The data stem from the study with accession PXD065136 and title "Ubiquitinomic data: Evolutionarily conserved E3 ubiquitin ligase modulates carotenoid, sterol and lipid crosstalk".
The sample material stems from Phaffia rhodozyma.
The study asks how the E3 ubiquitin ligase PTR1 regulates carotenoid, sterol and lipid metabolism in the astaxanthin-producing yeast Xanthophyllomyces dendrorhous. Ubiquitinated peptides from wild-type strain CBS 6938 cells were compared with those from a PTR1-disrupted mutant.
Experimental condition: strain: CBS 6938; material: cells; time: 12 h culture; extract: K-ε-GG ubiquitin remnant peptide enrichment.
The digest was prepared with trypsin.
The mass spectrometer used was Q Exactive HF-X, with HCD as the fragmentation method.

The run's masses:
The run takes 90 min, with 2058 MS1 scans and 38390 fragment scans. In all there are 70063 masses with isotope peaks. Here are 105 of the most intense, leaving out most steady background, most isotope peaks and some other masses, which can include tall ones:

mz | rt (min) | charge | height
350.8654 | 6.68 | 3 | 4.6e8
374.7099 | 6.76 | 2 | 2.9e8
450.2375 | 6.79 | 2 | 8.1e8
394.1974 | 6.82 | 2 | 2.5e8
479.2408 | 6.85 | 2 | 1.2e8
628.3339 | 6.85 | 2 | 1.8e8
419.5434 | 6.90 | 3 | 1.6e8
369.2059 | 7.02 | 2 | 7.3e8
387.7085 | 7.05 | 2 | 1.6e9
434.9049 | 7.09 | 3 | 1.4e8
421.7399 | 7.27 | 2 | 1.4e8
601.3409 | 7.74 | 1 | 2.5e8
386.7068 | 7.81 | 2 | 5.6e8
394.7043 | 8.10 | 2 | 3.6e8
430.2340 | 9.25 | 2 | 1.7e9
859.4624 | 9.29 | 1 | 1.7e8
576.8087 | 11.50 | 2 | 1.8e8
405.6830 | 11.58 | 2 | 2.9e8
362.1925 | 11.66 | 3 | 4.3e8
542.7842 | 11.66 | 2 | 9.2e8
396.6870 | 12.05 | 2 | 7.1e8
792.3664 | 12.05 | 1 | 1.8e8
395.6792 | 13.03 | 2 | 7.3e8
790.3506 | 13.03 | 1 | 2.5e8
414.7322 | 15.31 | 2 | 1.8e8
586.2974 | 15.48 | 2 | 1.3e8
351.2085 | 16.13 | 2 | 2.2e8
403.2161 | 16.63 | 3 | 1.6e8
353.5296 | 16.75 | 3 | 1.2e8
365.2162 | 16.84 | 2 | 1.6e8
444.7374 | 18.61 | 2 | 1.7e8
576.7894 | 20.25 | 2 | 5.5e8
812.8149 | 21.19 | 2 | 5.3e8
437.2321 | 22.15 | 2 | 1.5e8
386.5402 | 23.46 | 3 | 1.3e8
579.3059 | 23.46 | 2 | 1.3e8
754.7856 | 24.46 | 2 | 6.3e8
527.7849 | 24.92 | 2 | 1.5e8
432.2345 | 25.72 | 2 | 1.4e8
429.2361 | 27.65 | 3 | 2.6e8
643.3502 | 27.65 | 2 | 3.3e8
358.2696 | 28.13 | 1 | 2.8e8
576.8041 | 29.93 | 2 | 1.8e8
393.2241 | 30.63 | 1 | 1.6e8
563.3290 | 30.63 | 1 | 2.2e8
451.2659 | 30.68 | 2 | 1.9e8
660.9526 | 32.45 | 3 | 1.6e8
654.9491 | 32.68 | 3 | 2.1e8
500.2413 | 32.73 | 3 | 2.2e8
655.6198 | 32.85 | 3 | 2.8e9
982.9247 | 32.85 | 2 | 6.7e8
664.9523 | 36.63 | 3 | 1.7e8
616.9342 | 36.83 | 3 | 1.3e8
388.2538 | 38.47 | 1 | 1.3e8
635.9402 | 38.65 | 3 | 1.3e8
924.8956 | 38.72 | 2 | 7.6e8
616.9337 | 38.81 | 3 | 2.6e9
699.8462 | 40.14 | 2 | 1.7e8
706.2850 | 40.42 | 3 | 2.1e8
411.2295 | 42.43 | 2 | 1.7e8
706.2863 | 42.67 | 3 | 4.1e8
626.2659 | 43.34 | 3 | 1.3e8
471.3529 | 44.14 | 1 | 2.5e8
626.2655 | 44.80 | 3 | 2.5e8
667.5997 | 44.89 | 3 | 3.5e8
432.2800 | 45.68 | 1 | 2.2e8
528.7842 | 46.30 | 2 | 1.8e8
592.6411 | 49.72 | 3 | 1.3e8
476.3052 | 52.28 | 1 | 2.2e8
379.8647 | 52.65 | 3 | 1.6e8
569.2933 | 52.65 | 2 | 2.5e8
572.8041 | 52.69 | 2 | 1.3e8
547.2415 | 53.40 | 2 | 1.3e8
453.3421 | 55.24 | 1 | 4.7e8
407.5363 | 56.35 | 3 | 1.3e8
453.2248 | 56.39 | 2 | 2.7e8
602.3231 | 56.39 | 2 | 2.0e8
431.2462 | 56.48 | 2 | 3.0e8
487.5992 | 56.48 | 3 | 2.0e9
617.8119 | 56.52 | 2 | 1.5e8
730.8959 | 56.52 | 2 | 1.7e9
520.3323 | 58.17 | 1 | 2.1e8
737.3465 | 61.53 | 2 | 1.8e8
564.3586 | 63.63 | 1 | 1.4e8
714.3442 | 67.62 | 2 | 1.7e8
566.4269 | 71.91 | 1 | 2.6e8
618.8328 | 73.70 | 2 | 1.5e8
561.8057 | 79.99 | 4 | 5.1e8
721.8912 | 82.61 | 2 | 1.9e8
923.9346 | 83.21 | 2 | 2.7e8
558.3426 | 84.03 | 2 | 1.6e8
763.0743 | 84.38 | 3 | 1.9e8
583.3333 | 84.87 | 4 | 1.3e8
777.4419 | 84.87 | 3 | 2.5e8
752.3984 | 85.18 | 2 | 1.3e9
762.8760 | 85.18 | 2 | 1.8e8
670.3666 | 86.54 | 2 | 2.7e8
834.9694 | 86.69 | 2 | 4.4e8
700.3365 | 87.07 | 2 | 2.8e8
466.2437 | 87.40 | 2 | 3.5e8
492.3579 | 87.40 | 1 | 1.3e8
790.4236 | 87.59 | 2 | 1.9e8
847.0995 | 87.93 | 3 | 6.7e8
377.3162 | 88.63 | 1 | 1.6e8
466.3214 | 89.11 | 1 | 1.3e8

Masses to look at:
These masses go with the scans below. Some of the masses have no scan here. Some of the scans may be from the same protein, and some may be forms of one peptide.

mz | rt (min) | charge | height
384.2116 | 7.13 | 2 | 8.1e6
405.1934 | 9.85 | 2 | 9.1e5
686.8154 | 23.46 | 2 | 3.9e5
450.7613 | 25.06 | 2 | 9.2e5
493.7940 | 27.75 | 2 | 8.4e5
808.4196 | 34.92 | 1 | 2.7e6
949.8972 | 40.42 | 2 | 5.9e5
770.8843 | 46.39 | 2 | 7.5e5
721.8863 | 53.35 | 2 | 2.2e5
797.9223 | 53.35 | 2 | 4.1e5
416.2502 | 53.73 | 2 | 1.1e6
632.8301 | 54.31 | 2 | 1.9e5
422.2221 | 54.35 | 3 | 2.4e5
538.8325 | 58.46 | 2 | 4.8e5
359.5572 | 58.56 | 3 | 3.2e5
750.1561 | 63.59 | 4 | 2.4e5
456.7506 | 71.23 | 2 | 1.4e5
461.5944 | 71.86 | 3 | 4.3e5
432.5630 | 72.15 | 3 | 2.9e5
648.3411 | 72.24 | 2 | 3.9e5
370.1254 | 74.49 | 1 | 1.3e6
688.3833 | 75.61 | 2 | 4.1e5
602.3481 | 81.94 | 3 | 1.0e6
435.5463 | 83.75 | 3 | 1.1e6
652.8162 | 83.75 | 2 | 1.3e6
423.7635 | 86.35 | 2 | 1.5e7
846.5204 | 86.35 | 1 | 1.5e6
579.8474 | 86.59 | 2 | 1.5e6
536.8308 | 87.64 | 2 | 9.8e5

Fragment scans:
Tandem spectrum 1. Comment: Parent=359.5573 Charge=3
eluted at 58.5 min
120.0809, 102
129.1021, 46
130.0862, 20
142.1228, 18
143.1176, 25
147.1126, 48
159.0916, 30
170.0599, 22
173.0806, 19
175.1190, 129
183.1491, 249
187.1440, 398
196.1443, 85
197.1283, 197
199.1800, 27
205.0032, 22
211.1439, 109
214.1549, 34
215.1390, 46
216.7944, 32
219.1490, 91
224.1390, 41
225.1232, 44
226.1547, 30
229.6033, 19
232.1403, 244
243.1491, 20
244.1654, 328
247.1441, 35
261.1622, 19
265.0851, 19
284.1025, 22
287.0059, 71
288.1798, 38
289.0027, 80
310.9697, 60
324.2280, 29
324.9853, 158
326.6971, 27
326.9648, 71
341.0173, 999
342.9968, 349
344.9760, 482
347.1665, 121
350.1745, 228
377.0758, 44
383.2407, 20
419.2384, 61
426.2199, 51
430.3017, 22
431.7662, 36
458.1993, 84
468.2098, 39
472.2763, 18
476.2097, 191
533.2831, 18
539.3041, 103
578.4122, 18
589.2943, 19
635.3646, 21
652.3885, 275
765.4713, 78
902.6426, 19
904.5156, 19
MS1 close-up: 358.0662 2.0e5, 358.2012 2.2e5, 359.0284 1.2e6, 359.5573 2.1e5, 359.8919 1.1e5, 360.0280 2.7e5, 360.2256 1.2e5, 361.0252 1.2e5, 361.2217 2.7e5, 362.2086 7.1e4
Sequence: TLPILLNHR
Confidence: 0.99
Could also be: none found
Annotated peaks: 187.1440 a(2), 652.3885 y(5), 197.1283 b(2)-H2O, 175.1190 y(1), 539.3041 y(4), 765.4713 y(6), 426.2199 y(3), 215.1390 b(2), 288.1798 y(7)³⁺, 431.7662 y(7)²⁺, 324.2280 internal LPI, 326.6971 y(5)²⁺, 635.3646 y(5)-NH3, 383.2407 y(6)²⁺

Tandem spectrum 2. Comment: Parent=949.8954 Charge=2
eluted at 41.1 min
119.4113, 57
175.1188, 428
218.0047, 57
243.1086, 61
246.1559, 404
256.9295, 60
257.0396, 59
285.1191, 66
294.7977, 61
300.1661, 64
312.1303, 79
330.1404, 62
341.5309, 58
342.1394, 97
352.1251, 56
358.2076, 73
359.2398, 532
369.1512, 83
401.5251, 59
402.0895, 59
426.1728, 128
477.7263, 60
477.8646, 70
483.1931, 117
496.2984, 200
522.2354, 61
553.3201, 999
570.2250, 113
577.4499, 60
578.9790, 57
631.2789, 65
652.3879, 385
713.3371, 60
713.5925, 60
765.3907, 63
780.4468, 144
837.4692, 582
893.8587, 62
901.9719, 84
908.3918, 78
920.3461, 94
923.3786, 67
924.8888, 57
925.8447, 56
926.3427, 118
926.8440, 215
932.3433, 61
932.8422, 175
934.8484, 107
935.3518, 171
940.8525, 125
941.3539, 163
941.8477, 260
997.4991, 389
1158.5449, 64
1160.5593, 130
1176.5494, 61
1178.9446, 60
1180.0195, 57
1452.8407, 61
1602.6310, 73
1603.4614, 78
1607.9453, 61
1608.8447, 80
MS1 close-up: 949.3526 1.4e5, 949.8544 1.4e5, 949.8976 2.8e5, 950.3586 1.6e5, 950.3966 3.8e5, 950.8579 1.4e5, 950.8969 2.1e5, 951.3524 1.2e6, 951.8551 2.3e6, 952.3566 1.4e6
Sequence: none found

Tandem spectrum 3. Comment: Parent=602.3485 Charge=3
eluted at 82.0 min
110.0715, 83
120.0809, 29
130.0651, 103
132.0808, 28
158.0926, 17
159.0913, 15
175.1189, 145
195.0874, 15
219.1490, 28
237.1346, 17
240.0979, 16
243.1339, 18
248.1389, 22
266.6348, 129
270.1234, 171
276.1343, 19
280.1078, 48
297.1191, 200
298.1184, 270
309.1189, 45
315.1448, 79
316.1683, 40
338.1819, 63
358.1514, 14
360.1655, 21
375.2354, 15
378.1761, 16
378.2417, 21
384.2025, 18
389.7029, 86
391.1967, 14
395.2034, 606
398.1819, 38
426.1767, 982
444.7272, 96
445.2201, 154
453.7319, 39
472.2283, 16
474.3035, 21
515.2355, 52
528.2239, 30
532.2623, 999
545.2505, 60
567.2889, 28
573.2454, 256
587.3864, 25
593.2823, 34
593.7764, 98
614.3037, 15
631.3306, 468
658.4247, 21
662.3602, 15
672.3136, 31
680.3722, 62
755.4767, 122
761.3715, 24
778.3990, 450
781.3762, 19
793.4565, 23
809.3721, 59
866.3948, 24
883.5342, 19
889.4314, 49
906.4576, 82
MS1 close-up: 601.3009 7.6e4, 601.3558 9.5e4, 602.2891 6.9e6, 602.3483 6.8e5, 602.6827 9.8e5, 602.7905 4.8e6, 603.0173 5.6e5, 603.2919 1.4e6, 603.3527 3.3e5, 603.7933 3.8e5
Sequence: THGASLLLEQPALVVTR
Confidence: 0.90
Could also be: none found
Annotated peaks: 175.1189 y(1), 755.4767 y(7), 110.0715 imm(H), 680.3722 b(7), 567.2889 b(6), 587.3864 y(5), 793.4565 b(8), 474.3035 y(4), 658.4247 y(6), 378.2417 y(7)²⁺, 883.5342 y(8), 158.0926 y(1)-NH3, 375.2354 y(3), 662.3602 b(7)-H2O

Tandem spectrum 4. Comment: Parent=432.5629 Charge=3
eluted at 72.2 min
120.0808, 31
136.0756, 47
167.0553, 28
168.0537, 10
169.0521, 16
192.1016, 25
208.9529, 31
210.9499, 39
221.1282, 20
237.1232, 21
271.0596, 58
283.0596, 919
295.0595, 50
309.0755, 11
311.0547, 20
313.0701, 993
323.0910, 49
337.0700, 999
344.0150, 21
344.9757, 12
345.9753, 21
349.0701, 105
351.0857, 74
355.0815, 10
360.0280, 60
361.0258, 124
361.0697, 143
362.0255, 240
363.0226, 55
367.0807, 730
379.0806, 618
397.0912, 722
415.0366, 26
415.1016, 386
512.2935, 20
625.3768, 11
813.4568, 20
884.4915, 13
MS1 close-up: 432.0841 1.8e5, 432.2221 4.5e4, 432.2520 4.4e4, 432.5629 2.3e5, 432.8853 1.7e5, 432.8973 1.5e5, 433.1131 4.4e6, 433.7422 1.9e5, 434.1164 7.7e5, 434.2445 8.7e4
Sequence: YTFASTLSHLR
Confidence: 0.90
Could also be: none found
Annotated peaks: 136.0756 imm(Y), 120.0808 imm(F), 237.1232 a(2), 512.2935 y(4), 813.4568 y(7), 884.4915 y(8), 625.3768 y(5)

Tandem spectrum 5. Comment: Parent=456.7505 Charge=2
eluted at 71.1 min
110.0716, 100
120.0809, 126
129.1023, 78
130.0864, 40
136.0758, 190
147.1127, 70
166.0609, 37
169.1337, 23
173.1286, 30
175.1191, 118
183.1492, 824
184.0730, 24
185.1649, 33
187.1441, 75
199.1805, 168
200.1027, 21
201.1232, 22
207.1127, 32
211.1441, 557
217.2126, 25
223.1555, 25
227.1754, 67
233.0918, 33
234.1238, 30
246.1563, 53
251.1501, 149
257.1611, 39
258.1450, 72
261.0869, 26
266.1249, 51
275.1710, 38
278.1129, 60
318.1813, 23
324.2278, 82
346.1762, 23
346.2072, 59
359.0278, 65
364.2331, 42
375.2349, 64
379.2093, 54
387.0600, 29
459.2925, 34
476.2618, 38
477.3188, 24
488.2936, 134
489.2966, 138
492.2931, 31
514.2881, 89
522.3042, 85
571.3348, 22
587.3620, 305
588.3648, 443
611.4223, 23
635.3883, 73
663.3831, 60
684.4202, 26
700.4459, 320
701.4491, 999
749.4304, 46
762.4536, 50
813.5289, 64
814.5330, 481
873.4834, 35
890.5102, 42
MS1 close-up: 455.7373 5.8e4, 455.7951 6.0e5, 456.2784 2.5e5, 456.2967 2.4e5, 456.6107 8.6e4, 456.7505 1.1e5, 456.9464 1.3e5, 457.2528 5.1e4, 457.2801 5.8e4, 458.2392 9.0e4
Sequence: YNLFLSR
Confidence: 0.90
Could also be: none found
Annotated peaks: 136.0758 imm(Y), 120.0809 imm(F), 175.1191 y(1), 522.3042 y(4), 635.3883 y(5), 375.2349 y(3), 278.1129 b(2), 749.4304 y(6), 261.0869 b(2)-NH3

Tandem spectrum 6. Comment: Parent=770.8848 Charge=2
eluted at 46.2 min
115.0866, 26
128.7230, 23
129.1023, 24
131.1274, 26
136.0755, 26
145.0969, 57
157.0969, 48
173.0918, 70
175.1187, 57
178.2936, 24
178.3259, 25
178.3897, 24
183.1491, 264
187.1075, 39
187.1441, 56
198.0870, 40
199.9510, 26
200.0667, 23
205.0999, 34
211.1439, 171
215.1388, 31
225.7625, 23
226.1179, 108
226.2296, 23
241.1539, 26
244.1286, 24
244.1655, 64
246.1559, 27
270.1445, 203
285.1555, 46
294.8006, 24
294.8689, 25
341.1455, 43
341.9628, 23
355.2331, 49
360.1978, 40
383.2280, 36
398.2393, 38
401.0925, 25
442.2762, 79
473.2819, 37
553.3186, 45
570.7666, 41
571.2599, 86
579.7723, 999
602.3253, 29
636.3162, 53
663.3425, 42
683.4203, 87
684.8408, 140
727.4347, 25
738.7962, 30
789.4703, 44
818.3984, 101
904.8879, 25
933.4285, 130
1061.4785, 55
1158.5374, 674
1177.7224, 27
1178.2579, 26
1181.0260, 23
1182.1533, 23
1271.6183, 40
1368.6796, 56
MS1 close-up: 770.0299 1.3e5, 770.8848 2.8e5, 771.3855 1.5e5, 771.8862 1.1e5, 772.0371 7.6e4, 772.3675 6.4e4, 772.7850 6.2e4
Sequence: TAPLPQDSEELGQR
Confidence: 0.99
Could also be: none found
Annotated peaks: 579.7723 y(10)²⁺, 1158.5374 y(10), 183.1491 internal PL-CO, 270.1445 b(3), 211.1439 internal PL, 684.8408 y(12)²⁺, 933.4285 y(8), 226.1179 internal PQ, 818.3984 y(7), 571.2599 y(10)-NH3²⁺, 173.0918 b(2), 145.0969 a(2), 175.1187 y(1), 1368.6796 y(12), 1061.4785 y(9), 636.3162 y(11)²⁺, 355.2331 a(4), 341.1455 internal PQD, 570.7666 y(10)-H2O²⁺, 360.1978 y(3), 1271.6183 y(11), 473.2819 y(4), 383.2280 b(4), 602.3253 y(5)

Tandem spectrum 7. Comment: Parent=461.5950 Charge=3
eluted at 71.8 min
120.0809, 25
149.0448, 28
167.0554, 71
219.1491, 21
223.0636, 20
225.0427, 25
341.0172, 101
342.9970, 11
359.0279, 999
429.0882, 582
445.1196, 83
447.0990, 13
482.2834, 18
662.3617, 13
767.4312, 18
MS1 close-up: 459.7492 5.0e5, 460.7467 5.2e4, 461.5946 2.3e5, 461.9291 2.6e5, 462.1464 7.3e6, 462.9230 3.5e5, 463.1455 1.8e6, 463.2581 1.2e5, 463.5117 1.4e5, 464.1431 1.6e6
Sequence: VFVNGVWVGIHR
Confidence: 0.60
Could also be: none found
Annotated peaks: 120.0809 imm(F), 219.1491 a(2), 482.2834 y(4), 767.4312 y(6)

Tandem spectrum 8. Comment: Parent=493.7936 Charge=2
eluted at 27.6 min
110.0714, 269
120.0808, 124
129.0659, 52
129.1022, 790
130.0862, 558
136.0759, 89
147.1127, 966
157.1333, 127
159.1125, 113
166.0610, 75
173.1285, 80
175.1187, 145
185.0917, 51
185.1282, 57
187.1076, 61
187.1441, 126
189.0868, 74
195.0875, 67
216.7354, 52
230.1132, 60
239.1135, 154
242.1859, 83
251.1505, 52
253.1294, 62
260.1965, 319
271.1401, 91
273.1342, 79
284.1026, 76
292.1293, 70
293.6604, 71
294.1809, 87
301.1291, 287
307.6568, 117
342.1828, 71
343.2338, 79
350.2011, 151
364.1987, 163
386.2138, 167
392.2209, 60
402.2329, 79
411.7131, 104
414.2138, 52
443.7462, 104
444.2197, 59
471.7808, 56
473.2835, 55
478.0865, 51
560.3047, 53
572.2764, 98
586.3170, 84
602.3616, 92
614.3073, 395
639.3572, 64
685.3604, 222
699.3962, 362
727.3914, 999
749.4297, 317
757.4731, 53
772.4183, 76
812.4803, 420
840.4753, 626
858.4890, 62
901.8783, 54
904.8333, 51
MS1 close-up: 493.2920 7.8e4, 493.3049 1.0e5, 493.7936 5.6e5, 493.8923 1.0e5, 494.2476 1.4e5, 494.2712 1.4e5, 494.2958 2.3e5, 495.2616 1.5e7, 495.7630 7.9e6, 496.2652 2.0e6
Sequence: TQRPMLLK
Confidence: 0.98
Could also be: none found
Annotated peaks: 727.3914 b(6), 147.1127 y(1), 129.1022 y(1)-H2O, 840.4753 b(7), 130.0862 y(1)-NH3, 812.4803 a(7), 614.3073 b(5), 699.3962 a(6), 260.1965 y(2), 386.2138 b(3), 364.1987 b(6)²⁺, 307.6568 b(5)²⁺, 242.1859 y(2)-H2O, 342.1828 internal PML, 230.1132 b(2), 757.4731 y(6)

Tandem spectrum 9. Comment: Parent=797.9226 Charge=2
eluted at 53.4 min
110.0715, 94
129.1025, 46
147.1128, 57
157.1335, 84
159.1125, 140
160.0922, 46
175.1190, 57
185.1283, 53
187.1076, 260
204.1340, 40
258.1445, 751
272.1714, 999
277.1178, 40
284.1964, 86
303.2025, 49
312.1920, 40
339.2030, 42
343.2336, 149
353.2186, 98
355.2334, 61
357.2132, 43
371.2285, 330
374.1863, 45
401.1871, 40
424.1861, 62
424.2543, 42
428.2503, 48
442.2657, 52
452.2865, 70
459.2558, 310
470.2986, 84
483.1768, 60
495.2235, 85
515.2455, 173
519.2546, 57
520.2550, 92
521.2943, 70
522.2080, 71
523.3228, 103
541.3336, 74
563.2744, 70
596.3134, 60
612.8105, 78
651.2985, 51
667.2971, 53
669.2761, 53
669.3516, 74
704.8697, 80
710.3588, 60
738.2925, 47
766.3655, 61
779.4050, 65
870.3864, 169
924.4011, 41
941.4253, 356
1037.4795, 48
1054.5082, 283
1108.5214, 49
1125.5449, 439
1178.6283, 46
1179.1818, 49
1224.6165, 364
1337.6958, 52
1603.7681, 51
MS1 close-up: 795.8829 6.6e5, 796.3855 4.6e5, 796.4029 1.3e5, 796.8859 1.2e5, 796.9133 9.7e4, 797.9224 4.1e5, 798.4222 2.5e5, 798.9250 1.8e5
Sequence: SVAIVALAC(cam)NHPNTK
Confidence: 0.99
Could also be: none found
Annotated peaks: 258.1445 b(3), 1125.5449 y(10), 1224.6165 y(11), 941.4253 y(8), 371.2285 b(4), 459.2558 y(4), 1054.5082 y(9), 187.1076 b(2), 870.3864 y(7), 343.2336 a(4), 159.1125 a(2), 523.3228 b(6)-H2O, 353.2186 b(4)-H2O, 110.0715 imm(H), 284.1964 internal VAI, 157.1335 internal AI-CO, 470.2986 b(5), 704.8697 y(13)²⁺, 612.8105 y(11)²⁺, 541.3336 b(6), 669.3516 y(12)²⁺, 563.2744 y(10)²⁺, 452.2865 b(5)-H2O, 355.2334 internal AIVA, 483.1768 internal AC(cam)NH, 710.3588 y(6), 596.3134 y(5), 147.1128 y(1), 185.1283 internal AI, 1337.6958 y(12), 1108.5214 y(10)-NH3, 1037.4795 y(9)-NH3, 129.1025 y(1)-H2O, 924.4011 y(8)-NH3

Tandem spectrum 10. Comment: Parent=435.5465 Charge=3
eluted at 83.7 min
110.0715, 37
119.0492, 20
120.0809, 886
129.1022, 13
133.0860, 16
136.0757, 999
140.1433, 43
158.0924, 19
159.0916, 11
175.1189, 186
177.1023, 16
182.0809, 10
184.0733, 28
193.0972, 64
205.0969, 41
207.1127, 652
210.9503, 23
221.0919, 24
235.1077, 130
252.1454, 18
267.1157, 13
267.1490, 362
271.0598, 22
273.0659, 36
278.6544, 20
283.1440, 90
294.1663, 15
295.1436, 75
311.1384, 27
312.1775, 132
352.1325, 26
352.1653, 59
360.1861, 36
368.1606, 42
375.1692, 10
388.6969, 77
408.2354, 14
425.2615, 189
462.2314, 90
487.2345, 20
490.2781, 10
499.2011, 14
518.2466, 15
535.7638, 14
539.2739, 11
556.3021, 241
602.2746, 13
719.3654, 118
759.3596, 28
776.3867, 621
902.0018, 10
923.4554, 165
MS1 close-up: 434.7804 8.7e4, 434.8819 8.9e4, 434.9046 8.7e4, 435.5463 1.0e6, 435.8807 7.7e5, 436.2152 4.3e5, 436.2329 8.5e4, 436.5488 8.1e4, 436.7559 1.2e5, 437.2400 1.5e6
Sequence: AYFFGYMIHR
Confidence: 0.99
Could also be: none found
Annotated peaks: 136.0757 imm(Y), 120.0809 imm(F), 207.1127 a(2), 776.3867 y(6), 267.1490 internal FF-CO, 556.3021 y(4), 425.2615 y(3), 175.1189 y(1), 923.4554 y(7), 312.1775 y(2), 235.1077 b(2), 719.3654 y(5), 283.1440 internal YF-CO, 462.2314 y(7)²⁺, 388.6969 y(6)²⁺, 295.1436 internal FF, 193.0972 internal GY-CO, 352.1653 internal FFG, 368.1606 internal FGY, 205.0969 internal FG, 110.0715 imm(H), 360.1861 y(5)²⁺, 759.3596 y(6)-NH3, 311.1384 internal YF, 352.1325 internal GYM, 221.0919 internal GY, 278.6544 y(4)²⁺, 158.0924 y(1)-NH3, 177.1023 internal FG-CO, 294.1663 y(2)-H2O, 408.2354 y(3)-NH3, 535.7638 y(8)²⁺, 499.2011 internal FGYM, 539.2739 y(4)-NH3

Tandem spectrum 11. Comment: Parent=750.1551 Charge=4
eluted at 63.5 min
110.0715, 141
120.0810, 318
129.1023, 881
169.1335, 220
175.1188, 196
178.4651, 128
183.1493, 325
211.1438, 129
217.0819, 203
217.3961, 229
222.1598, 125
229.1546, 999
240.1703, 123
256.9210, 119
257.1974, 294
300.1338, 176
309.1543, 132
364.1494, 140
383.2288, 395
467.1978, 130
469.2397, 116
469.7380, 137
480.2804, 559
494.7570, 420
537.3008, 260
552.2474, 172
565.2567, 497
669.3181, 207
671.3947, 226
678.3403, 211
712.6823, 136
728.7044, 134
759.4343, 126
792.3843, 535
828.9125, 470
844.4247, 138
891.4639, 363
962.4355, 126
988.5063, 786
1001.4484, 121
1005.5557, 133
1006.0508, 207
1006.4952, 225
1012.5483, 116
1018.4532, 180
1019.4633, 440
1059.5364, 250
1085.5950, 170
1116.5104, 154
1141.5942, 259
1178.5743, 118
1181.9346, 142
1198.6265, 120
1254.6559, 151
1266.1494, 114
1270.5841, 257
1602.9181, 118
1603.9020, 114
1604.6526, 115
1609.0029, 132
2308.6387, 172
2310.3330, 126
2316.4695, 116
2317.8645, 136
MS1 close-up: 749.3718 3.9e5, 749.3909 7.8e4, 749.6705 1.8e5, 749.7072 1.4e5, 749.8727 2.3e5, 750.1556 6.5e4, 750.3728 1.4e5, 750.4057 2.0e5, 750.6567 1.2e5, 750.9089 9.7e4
Sequence: no reliable match

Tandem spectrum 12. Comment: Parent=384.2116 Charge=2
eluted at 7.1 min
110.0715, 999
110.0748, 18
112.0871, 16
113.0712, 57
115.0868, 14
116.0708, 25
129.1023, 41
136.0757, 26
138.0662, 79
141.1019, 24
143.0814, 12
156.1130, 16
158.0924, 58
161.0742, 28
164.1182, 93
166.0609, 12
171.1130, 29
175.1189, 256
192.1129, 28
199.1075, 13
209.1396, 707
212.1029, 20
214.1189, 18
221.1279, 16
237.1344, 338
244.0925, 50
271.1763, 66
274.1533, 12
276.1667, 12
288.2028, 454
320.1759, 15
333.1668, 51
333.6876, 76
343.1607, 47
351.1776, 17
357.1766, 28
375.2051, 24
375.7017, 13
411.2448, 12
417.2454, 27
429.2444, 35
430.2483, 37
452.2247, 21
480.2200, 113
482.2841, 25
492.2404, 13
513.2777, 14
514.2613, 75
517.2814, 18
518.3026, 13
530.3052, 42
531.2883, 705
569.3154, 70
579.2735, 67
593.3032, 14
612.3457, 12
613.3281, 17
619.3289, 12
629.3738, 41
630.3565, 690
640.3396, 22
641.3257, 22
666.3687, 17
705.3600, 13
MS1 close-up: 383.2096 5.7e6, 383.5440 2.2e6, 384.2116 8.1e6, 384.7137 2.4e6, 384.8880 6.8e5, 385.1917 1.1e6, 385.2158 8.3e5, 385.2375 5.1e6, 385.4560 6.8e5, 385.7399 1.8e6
Sequence: TPSAHVR
Confidence: 0.75
Could also be: none found
Annotated peaks: 110.0715 imm(H), 175.1189 y(1), 333.6876 y(6)²⁺, 569.3154 y(5), 158.0924 y(1)-NH3, 171.1130 a(2), 357.1766 b(4), 482.2841 y(4), 375.2051 precursor-H2O²⁺, 666.3687 y(6), 112.0871 imm(R-NH3), 593.3032 b(6), 199.1075 b(2), 375.7017 precursor-NH3²⁺, 411.2448 y(3)

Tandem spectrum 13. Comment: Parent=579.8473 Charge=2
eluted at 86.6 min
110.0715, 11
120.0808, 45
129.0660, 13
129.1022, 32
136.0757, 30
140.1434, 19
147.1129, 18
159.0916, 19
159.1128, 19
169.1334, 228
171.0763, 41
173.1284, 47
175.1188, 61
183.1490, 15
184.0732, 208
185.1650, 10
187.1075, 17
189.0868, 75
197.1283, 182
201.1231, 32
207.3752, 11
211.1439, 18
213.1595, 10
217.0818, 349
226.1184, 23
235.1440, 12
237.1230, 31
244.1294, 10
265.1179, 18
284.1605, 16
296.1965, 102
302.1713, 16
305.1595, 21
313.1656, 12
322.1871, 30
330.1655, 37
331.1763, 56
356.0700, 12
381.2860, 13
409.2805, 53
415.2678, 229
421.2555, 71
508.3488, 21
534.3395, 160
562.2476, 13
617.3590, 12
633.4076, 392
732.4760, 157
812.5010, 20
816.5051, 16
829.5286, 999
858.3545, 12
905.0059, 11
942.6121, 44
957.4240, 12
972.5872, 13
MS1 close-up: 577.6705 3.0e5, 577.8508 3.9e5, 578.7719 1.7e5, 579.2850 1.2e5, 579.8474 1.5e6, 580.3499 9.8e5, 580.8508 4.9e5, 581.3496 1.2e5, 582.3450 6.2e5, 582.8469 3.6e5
Sequence: TDIPVVIVFR
Confidence: 0.99
Could also be: none found
Annotated peaks: 829.5286 y(7), 633.4076 y(5), 217.0818 b(2), 415.2678 y(7)²⁺, 169.1334 internal PV-CO, 197.1283 internal PV, 534.3395 y(4), 732.4760 y(6), 296.1965 internal PVV, 189.0868 a(2), 421.2555 y(3), 175.1188 y(1), 409.2805 internal IPVV, 120.0808 imm(F), 942.6121 y(8), 330.1655 b(3), 322.1871 y(2), 305.1595 y(2)-NH3, 508.3488 internal PVVIV, 812.5010 y(7)-NH3, 211.1439 internal IP, 302.1713 a(3), 183.1490 internal IP-CO, 213.1595 internal VI, 185.1650 internal VI-CO

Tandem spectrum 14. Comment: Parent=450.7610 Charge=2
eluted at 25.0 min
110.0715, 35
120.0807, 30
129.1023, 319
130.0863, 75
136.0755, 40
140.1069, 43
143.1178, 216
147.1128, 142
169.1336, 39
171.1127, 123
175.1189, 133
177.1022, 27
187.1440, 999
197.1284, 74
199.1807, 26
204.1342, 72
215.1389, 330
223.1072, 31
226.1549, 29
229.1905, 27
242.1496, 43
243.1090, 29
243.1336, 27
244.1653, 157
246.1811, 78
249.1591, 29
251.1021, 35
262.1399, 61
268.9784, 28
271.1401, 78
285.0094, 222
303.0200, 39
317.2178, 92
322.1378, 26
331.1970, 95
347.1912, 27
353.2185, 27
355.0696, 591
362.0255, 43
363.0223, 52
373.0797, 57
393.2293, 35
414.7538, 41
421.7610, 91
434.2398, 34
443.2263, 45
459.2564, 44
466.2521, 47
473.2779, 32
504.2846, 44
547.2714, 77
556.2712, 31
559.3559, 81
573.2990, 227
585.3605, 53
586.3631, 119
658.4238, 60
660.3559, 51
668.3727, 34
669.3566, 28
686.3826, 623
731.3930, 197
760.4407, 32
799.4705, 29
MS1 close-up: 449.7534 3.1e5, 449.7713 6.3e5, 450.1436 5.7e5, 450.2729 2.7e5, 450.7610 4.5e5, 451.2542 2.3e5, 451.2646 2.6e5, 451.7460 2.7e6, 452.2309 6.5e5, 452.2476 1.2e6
Sequence: TLLNQSPK
Confidence: 0.99
Could also be: none found
Annotated peaks: 187.1440 a(2), 686.3826 y(6), 215.1389 b(2), 129.1023 y(1)-H2O, 573.2990 y(5), 244.1653 y(2), 147.1128 y(1), 331.1970 y(3), 130.0863 y(1)-NH3, 197.1284 b(2)-H2O, 443.2263 internal LNQS, 459.2564 y(4), 668.3727 y(6)-H2O, 556.2712 y(5)-NH3, 243.1090 internal NQ, 799.4705 y(7), 226.1549 y(2)-H2O, 669.3566 y(6)-NH3
Likely co-fragmented peptide: AVALAEAEK/2 at m/z 451.25, with 171.1127 b(2), 242.1496 b(3), 347.1912 y(3), 547.2714 y(5), 660.3559 y(6), 731.3930 y(7)

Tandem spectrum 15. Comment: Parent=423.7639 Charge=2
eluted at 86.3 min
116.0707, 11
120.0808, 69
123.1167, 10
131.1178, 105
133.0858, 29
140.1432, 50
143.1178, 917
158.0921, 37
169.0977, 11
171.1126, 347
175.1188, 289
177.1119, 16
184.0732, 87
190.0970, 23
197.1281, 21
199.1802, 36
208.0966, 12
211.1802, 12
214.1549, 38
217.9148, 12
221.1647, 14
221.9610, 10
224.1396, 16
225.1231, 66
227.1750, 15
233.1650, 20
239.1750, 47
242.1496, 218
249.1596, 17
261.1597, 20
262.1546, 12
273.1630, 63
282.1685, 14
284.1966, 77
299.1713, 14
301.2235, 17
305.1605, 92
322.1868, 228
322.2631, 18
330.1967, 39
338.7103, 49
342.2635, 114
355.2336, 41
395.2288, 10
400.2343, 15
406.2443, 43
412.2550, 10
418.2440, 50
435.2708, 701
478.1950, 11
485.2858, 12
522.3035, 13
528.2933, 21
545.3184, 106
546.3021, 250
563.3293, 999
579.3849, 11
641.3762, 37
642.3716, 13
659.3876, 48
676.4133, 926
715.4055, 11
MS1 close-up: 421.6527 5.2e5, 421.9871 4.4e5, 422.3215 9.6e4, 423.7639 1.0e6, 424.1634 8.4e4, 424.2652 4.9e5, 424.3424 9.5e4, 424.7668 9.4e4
Sequence: GLLQLFR
Confidence: 0.85
Could also be: none found
Annotated peaks: 563.3293 y(4), 676.4133 y(5), 143.1178 a(2), 435.2708 y(3), 171.1126 b(2), 175.1188 y(1), 546.3021 y(4)-NH3, 322.1868 y(2), 242.1496 internal LQ, 545.3184 y(4)-H2O, 305.1605 y(2)-NH3, 284.1966 b(3), 120.0808 imm(F), 418.2440 y(3)-NH3, 338.7103 y(5)²⁺, 659.3876 y(5)-NH3, 355.2336 internal LLQ, 330.1967 y(5)-NH3²⁺, 214.1549 internal LQ-CO, 158.0921 y(1)-NH3, 199.1802 internal LL-CO, 261.1597 internal LF, 233.1650 internal LF-CO, 227.1750 internal LL, 282.1685 y(4)²⁺, 395.2288 b(4)-NH3, 412.2550 b(4)

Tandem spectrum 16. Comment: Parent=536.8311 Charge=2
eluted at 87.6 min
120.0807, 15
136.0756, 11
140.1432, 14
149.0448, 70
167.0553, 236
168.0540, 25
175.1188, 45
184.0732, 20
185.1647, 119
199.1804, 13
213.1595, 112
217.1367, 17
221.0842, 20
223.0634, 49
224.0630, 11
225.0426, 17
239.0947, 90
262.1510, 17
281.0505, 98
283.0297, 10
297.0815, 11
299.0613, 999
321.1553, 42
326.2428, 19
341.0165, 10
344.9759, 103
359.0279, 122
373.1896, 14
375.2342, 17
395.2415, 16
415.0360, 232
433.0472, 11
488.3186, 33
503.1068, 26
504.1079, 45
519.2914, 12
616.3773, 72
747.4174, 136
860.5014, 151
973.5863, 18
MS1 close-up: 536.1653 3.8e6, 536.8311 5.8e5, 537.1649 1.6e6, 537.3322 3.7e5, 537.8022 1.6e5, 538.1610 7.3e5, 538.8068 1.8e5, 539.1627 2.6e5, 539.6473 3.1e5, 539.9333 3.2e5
Sequence: VLIMQLLSR
Confidence: 0.99
Could also be: none found
Annotated peaks: 860.5014 y(7), 747.4174 y(6), 185.1647 a(2), 213.1595 b(2), 616.3773 y(5), 175.1188 y(1), 488.3186 y(4), 326.2428 b(3), 973.5863 y(8), 262.1510 y(2), 375.2342 y(3), 373.1896 internal IMQ

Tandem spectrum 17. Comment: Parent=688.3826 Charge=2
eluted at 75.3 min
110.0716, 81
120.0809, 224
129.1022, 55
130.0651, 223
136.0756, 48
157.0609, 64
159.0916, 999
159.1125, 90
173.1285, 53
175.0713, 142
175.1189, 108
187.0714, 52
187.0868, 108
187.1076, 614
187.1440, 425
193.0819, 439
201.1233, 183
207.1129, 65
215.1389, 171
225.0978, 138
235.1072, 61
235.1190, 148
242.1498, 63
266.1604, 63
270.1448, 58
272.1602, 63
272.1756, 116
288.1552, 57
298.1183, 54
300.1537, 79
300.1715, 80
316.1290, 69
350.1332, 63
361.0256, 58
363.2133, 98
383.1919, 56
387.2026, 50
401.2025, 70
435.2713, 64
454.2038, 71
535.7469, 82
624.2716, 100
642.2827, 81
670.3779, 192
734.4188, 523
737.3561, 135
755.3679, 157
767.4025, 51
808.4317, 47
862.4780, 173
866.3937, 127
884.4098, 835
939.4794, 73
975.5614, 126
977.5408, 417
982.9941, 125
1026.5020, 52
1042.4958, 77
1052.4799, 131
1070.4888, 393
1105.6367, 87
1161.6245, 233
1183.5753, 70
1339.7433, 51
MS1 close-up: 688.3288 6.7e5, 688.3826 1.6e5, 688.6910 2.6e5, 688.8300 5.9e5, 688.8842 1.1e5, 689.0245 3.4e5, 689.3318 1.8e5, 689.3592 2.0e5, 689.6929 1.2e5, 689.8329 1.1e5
Sequence: TLGELQPSYVIR
Confidence: 0.99
Could also be: none found
Annotated peaks: 734.4188 y(6), 187.1440 a(2), 1161.6245 y(10), 862.4780 y(7), 215.1389 b(2), 975.5614 y(8), 175.1189 y(1), 300.1537 internal LGE, 401.2025 b(4), 272.1602 b(3), 383.1919 b(4)-H2O, 136.0756 imm(Y)
Likely co-fragmented peptide: VSFDFEPHKPINTTLYR/3 at m/z 688.69, with 187.1076 b(2), 767.4025 y(6), 977.5408 y(8), 1105.6367 y(9), 1339.7433 y(11)

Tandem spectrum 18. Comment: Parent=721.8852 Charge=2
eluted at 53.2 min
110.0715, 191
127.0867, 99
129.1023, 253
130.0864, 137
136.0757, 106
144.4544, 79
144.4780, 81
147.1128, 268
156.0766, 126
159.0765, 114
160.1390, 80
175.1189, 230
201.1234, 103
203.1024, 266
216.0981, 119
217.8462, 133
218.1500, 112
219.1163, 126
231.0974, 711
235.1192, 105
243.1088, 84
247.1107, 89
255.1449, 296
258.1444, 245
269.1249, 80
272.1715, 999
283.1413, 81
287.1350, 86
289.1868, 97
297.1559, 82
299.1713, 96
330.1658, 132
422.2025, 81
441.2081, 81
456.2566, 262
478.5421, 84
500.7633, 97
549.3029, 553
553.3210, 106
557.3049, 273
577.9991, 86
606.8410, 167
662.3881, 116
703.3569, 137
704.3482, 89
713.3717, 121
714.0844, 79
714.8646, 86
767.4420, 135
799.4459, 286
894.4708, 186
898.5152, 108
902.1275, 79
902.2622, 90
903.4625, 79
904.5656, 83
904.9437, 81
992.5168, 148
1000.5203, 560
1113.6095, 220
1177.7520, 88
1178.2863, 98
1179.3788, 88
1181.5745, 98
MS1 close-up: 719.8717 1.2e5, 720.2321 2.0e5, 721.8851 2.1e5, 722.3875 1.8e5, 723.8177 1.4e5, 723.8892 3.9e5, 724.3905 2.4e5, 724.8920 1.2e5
Sequence: TEVSQVHLPYAAK
Confidence: 0.99
Could also be: none found
Annotated peaks: 231.0974 b(2), 549.3029 y(5), 799.4459 y(7), 557.3049 y(10)²⁺, 147.1128 y(1), 203.1024 a(2), 129.1023 y(1)-H2O, 1113.6095 y(10), 110.0715 imm(H), 894.4708 b(8), 606.8410 y(11)²⁺, 130.0864 y(1)-NH3, 330.1658 b(3), 713.3717 precursor-NH3²⁺, 662.3881 y(6), 218.1500 y(2), 898.5152 y(8), 136.0757 imm(Y), 201.1234 y(2)-NH3, 289.1868 y(3)

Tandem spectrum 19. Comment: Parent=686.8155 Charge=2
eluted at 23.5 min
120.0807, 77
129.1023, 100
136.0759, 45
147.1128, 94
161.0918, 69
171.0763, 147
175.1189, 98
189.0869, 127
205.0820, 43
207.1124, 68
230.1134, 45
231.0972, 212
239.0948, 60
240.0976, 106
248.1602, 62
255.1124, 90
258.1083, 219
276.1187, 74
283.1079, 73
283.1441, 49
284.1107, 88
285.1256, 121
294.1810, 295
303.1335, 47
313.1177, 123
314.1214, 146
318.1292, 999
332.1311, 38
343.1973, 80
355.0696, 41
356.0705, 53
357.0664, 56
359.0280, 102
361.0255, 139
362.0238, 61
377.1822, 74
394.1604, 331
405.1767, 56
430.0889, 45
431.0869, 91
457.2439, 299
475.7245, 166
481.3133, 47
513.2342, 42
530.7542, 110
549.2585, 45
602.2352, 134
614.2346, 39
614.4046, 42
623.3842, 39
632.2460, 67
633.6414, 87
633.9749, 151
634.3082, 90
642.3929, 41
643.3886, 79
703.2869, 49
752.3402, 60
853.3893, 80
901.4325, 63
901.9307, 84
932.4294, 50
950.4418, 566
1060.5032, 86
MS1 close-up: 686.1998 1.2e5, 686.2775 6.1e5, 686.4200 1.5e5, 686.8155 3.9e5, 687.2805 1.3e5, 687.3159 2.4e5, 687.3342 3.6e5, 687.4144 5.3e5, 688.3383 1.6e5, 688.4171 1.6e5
Sequence: TSSFPTSTNSDTK
Confidence: 0.99
Could also be: none found
Annotated peaks: 950.4418 y(9), 258.1083 b(3)-H2O, 475.7245 y(9)²⁺, 171.0763 b(2)-H2O, 189.0869 b(2), 129.1023 y(1)-H2O, 147.1128 y(1), 853.3893 y(8), 120.0807 imm(F), 276.1187 b(3), 161.0918 a(2), 248.1602 y(2), 752.3402 y(7), 405.1767 b(4)-H2O, 932.4294 y(9)-H2O, 549.2585 y(10)²⁺

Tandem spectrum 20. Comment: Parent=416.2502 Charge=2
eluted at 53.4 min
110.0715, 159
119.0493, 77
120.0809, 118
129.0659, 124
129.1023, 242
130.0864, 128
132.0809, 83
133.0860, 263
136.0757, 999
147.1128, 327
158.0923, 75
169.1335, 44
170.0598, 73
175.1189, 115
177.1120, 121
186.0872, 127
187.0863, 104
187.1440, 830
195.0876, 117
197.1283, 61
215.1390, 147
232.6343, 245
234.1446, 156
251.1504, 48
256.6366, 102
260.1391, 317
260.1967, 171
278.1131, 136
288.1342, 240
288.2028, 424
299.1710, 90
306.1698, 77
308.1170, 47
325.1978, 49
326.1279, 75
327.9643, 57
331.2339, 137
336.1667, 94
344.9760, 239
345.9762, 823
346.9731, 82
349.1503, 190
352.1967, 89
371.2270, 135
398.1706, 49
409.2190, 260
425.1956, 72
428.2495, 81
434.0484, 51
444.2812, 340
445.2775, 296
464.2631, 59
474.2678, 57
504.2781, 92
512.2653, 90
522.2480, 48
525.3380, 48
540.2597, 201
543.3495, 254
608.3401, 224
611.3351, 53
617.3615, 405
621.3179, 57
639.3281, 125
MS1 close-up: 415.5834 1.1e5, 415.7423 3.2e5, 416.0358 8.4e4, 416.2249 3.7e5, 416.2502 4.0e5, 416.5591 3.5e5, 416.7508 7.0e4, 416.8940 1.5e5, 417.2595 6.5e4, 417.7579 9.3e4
Sequence: TILTDIR
Confidence: 0.45
Could also be: ITISEIR (prob. 0.10)
Annotated peaks, assuming the first: 187.1440 a(2), 288.2028 y(2), 617.3615 y(5), 215.1390 b(2), 175.1189 y(1), 504.2781 y(4), 158.0923 y(1)-NH3, 197.1283 b(2)-H2O
Likely co-fragmented peptide: TIHGMVYNALK/3 at m/z 416.22, with 147.1128 y(1), 260.1967 y(2), 331.2339 y(3), 352.1967 b(3), 409.2190 b(4), 445.2775 y(4), 540.2597 b(5), 608.3401 y(5), 639.3281 b(6)

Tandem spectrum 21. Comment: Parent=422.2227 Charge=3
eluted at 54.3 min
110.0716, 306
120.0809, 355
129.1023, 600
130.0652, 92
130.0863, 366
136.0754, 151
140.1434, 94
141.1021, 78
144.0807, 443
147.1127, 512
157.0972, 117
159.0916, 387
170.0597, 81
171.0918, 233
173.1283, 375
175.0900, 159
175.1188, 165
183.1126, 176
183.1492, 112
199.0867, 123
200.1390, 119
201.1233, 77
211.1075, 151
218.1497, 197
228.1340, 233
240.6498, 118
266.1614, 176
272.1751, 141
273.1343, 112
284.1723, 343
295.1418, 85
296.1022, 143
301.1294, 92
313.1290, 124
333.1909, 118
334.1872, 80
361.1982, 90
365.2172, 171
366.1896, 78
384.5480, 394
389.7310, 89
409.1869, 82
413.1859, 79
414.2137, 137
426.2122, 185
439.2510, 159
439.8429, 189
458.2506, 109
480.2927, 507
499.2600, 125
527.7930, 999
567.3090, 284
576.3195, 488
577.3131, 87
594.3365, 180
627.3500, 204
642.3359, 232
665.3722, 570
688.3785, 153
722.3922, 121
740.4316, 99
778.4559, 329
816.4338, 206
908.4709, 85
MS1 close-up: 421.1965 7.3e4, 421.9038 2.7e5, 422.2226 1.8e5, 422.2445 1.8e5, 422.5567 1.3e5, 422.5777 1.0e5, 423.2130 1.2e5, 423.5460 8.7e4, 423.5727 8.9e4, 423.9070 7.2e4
Sequence: MAANHIYVFAK
Confidence: 0.99
Could also be: none found
Annotated peaks: 129.1023 y(1)-H2O, 147.1127 y(1), 130.0863 y(1)-NH3, 120.0809 imm(F), 110.0716 imm(H), 567.3090 y(10)²⁺, 627.3500 y(5), 218.1497 y(2), 183.1126 y(3)²⁺, 365.2172 y(3), 175.0900 a(2), 439.2510 y(7)²⁺, 136.0754 imm(Y), 414.2137 internal HIY, 200.1390 y(2)-H2O, 740.4316 y(6), 201.1233 y(2)-NH3

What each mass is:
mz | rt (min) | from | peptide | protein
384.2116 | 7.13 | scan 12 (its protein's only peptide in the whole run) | TPSAHVR (uncertain) | Zn(2)-C6 fungal-type DNA-binding domain (A0A0F7SND4), if the peptide is right (rests on one peptide)
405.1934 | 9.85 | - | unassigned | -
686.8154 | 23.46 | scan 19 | TSSFPTSTNSDTK | E3 ubiquitin-protein ligase PEP5 (A0A0F7SH19)
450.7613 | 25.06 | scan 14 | TLLNQSPK | E3 ubiquitin-protein ligase PEP5 (A0A0F7SH19)
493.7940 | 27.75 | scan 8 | TQRPMLLK | E3 ubiquitin-protein ligase PEP5 (A0A0F7SH19)
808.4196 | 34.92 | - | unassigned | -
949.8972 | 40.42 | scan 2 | unassigned | -
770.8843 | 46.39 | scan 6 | TAPLPQDSEELGQR | DNA-directed RNA polymerase subunit beta (A0A0F7SIJ8)
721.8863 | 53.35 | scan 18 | TEVSQVHLPYAAK | DNA-directed RNA polymerase subunit beta (A0A0F7SIJ8)
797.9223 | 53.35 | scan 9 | SVAIVALAC(cam)NHPNTK | Protein SDA1 (A0A0F7SIR8)
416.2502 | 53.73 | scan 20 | TILTDIR (only a guess) | Protein SDA1 (A0A0F7SIR8), if the peptide is right
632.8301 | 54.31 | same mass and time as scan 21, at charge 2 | MAANHIYVFAK | DNA-directed RNA polymerase subunit beta (A0A0F7SIJ8)
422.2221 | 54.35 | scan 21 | MAANHIYVFAK | DNA-directed RNA polymerase subunit beta (A0A0F7SIJ8)
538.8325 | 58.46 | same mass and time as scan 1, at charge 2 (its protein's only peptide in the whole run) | TLPILLNHR | Beta-tubulin folding cofactor D (A0A0F7SLZ4) (rests on one peptide)
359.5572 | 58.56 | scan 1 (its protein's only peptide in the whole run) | TLPILLNHR | Beta-tubulin folding cofactor D (A0A0F7SLZ4) (rests on one peptide)
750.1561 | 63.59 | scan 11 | unassigned | -
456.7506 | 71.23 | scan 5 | YNLFLSR | Phospholipid scramblase (A0A0F7ST49)
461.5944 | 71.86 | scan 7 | VFVNGVWVGIHR (uncertain) | DNA-directed RNA polymerase subunit beta (A0A0F7SIJ8), if the peptide is right
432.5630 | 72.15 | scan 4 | YTFASTLSHLR | DNA-directed RNA polymerase subunit beta (A0A0F7SIJ8)
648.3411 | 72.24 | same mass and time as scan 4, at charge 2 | YTFASTLSHLR | DNA-directed RNA polymerase subunit beta (A0A0F7SIJ8)
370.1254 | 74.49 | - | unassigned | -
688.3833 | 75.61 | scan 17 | TLGELQPSYVIR | E3 ubiquitin-protein ligase PEP5 (A0A0F7SH19)
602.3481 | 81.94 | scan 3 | THGASLLLEQPALVVTR | Phospholipid scramblase (A0A0F7ST49)
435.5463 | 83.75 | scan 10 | AYFFGYMIHR | DNA-directed RNA polymerase subunit beta (A0A0F7SIJ8)
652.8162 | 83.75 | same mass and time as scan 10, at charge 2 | AYFFGYMIHR | DNA-directed RNA polymerase subunit beta (A0A0F7SIJ8)
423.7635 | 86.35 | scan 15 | GLLQLFR | Protein SDA1 (A0A0F7SIR8)
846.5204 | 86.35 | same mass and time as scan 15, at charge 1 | GLLQLFR | Protein SDA1 (A0A0F7SIR8)
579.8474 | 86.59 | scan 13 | TDIPVVIVFR | DNA-directed RNA polymerase subunit beta (A0A0F7SIJ8)
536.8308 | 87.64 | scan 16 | VLIMQLLSR | Protein SDA1 (A0A0F7SIR8)

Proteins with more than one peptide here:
- Scans 3 and 5: 2 peptides of Phospholipid scramblase (A0A0F7ST49, Phaffia rhodozyma). These scans cover residues 112-128 and 233-239 of its 487 residues.
- Scans 4, 6, 10, 13, 18 and 21: 6 peptides of DNA-directed RNA polymerase subunit beta (A0A0F7SIJ8, Phaffia rhodozyma). These scans cover residues 234-244, 296-305, 393-402, 504-514, 942-955 and 1215-1227 of its 1245 residues. Scan 7 may belong here too.
- Scans 8, 14, 17 and 19: 4 peptides of E3 ubiquitin-protein ligase PEP5 (A0A0F7SH19, Phaffia rhodozyma). These scans cover residues 120-127, 522-533, 584-596 and 667-674 of its 1081 residues.
- Scans 9, 15 and 16: 3 peptides of Protein SDA1 (A0A0F7SIR8, Phaffia rhodozyma). These scans cover residues 225-239, 345-353 and 464-470 of its 790 residues. Scan 20 may belong here too.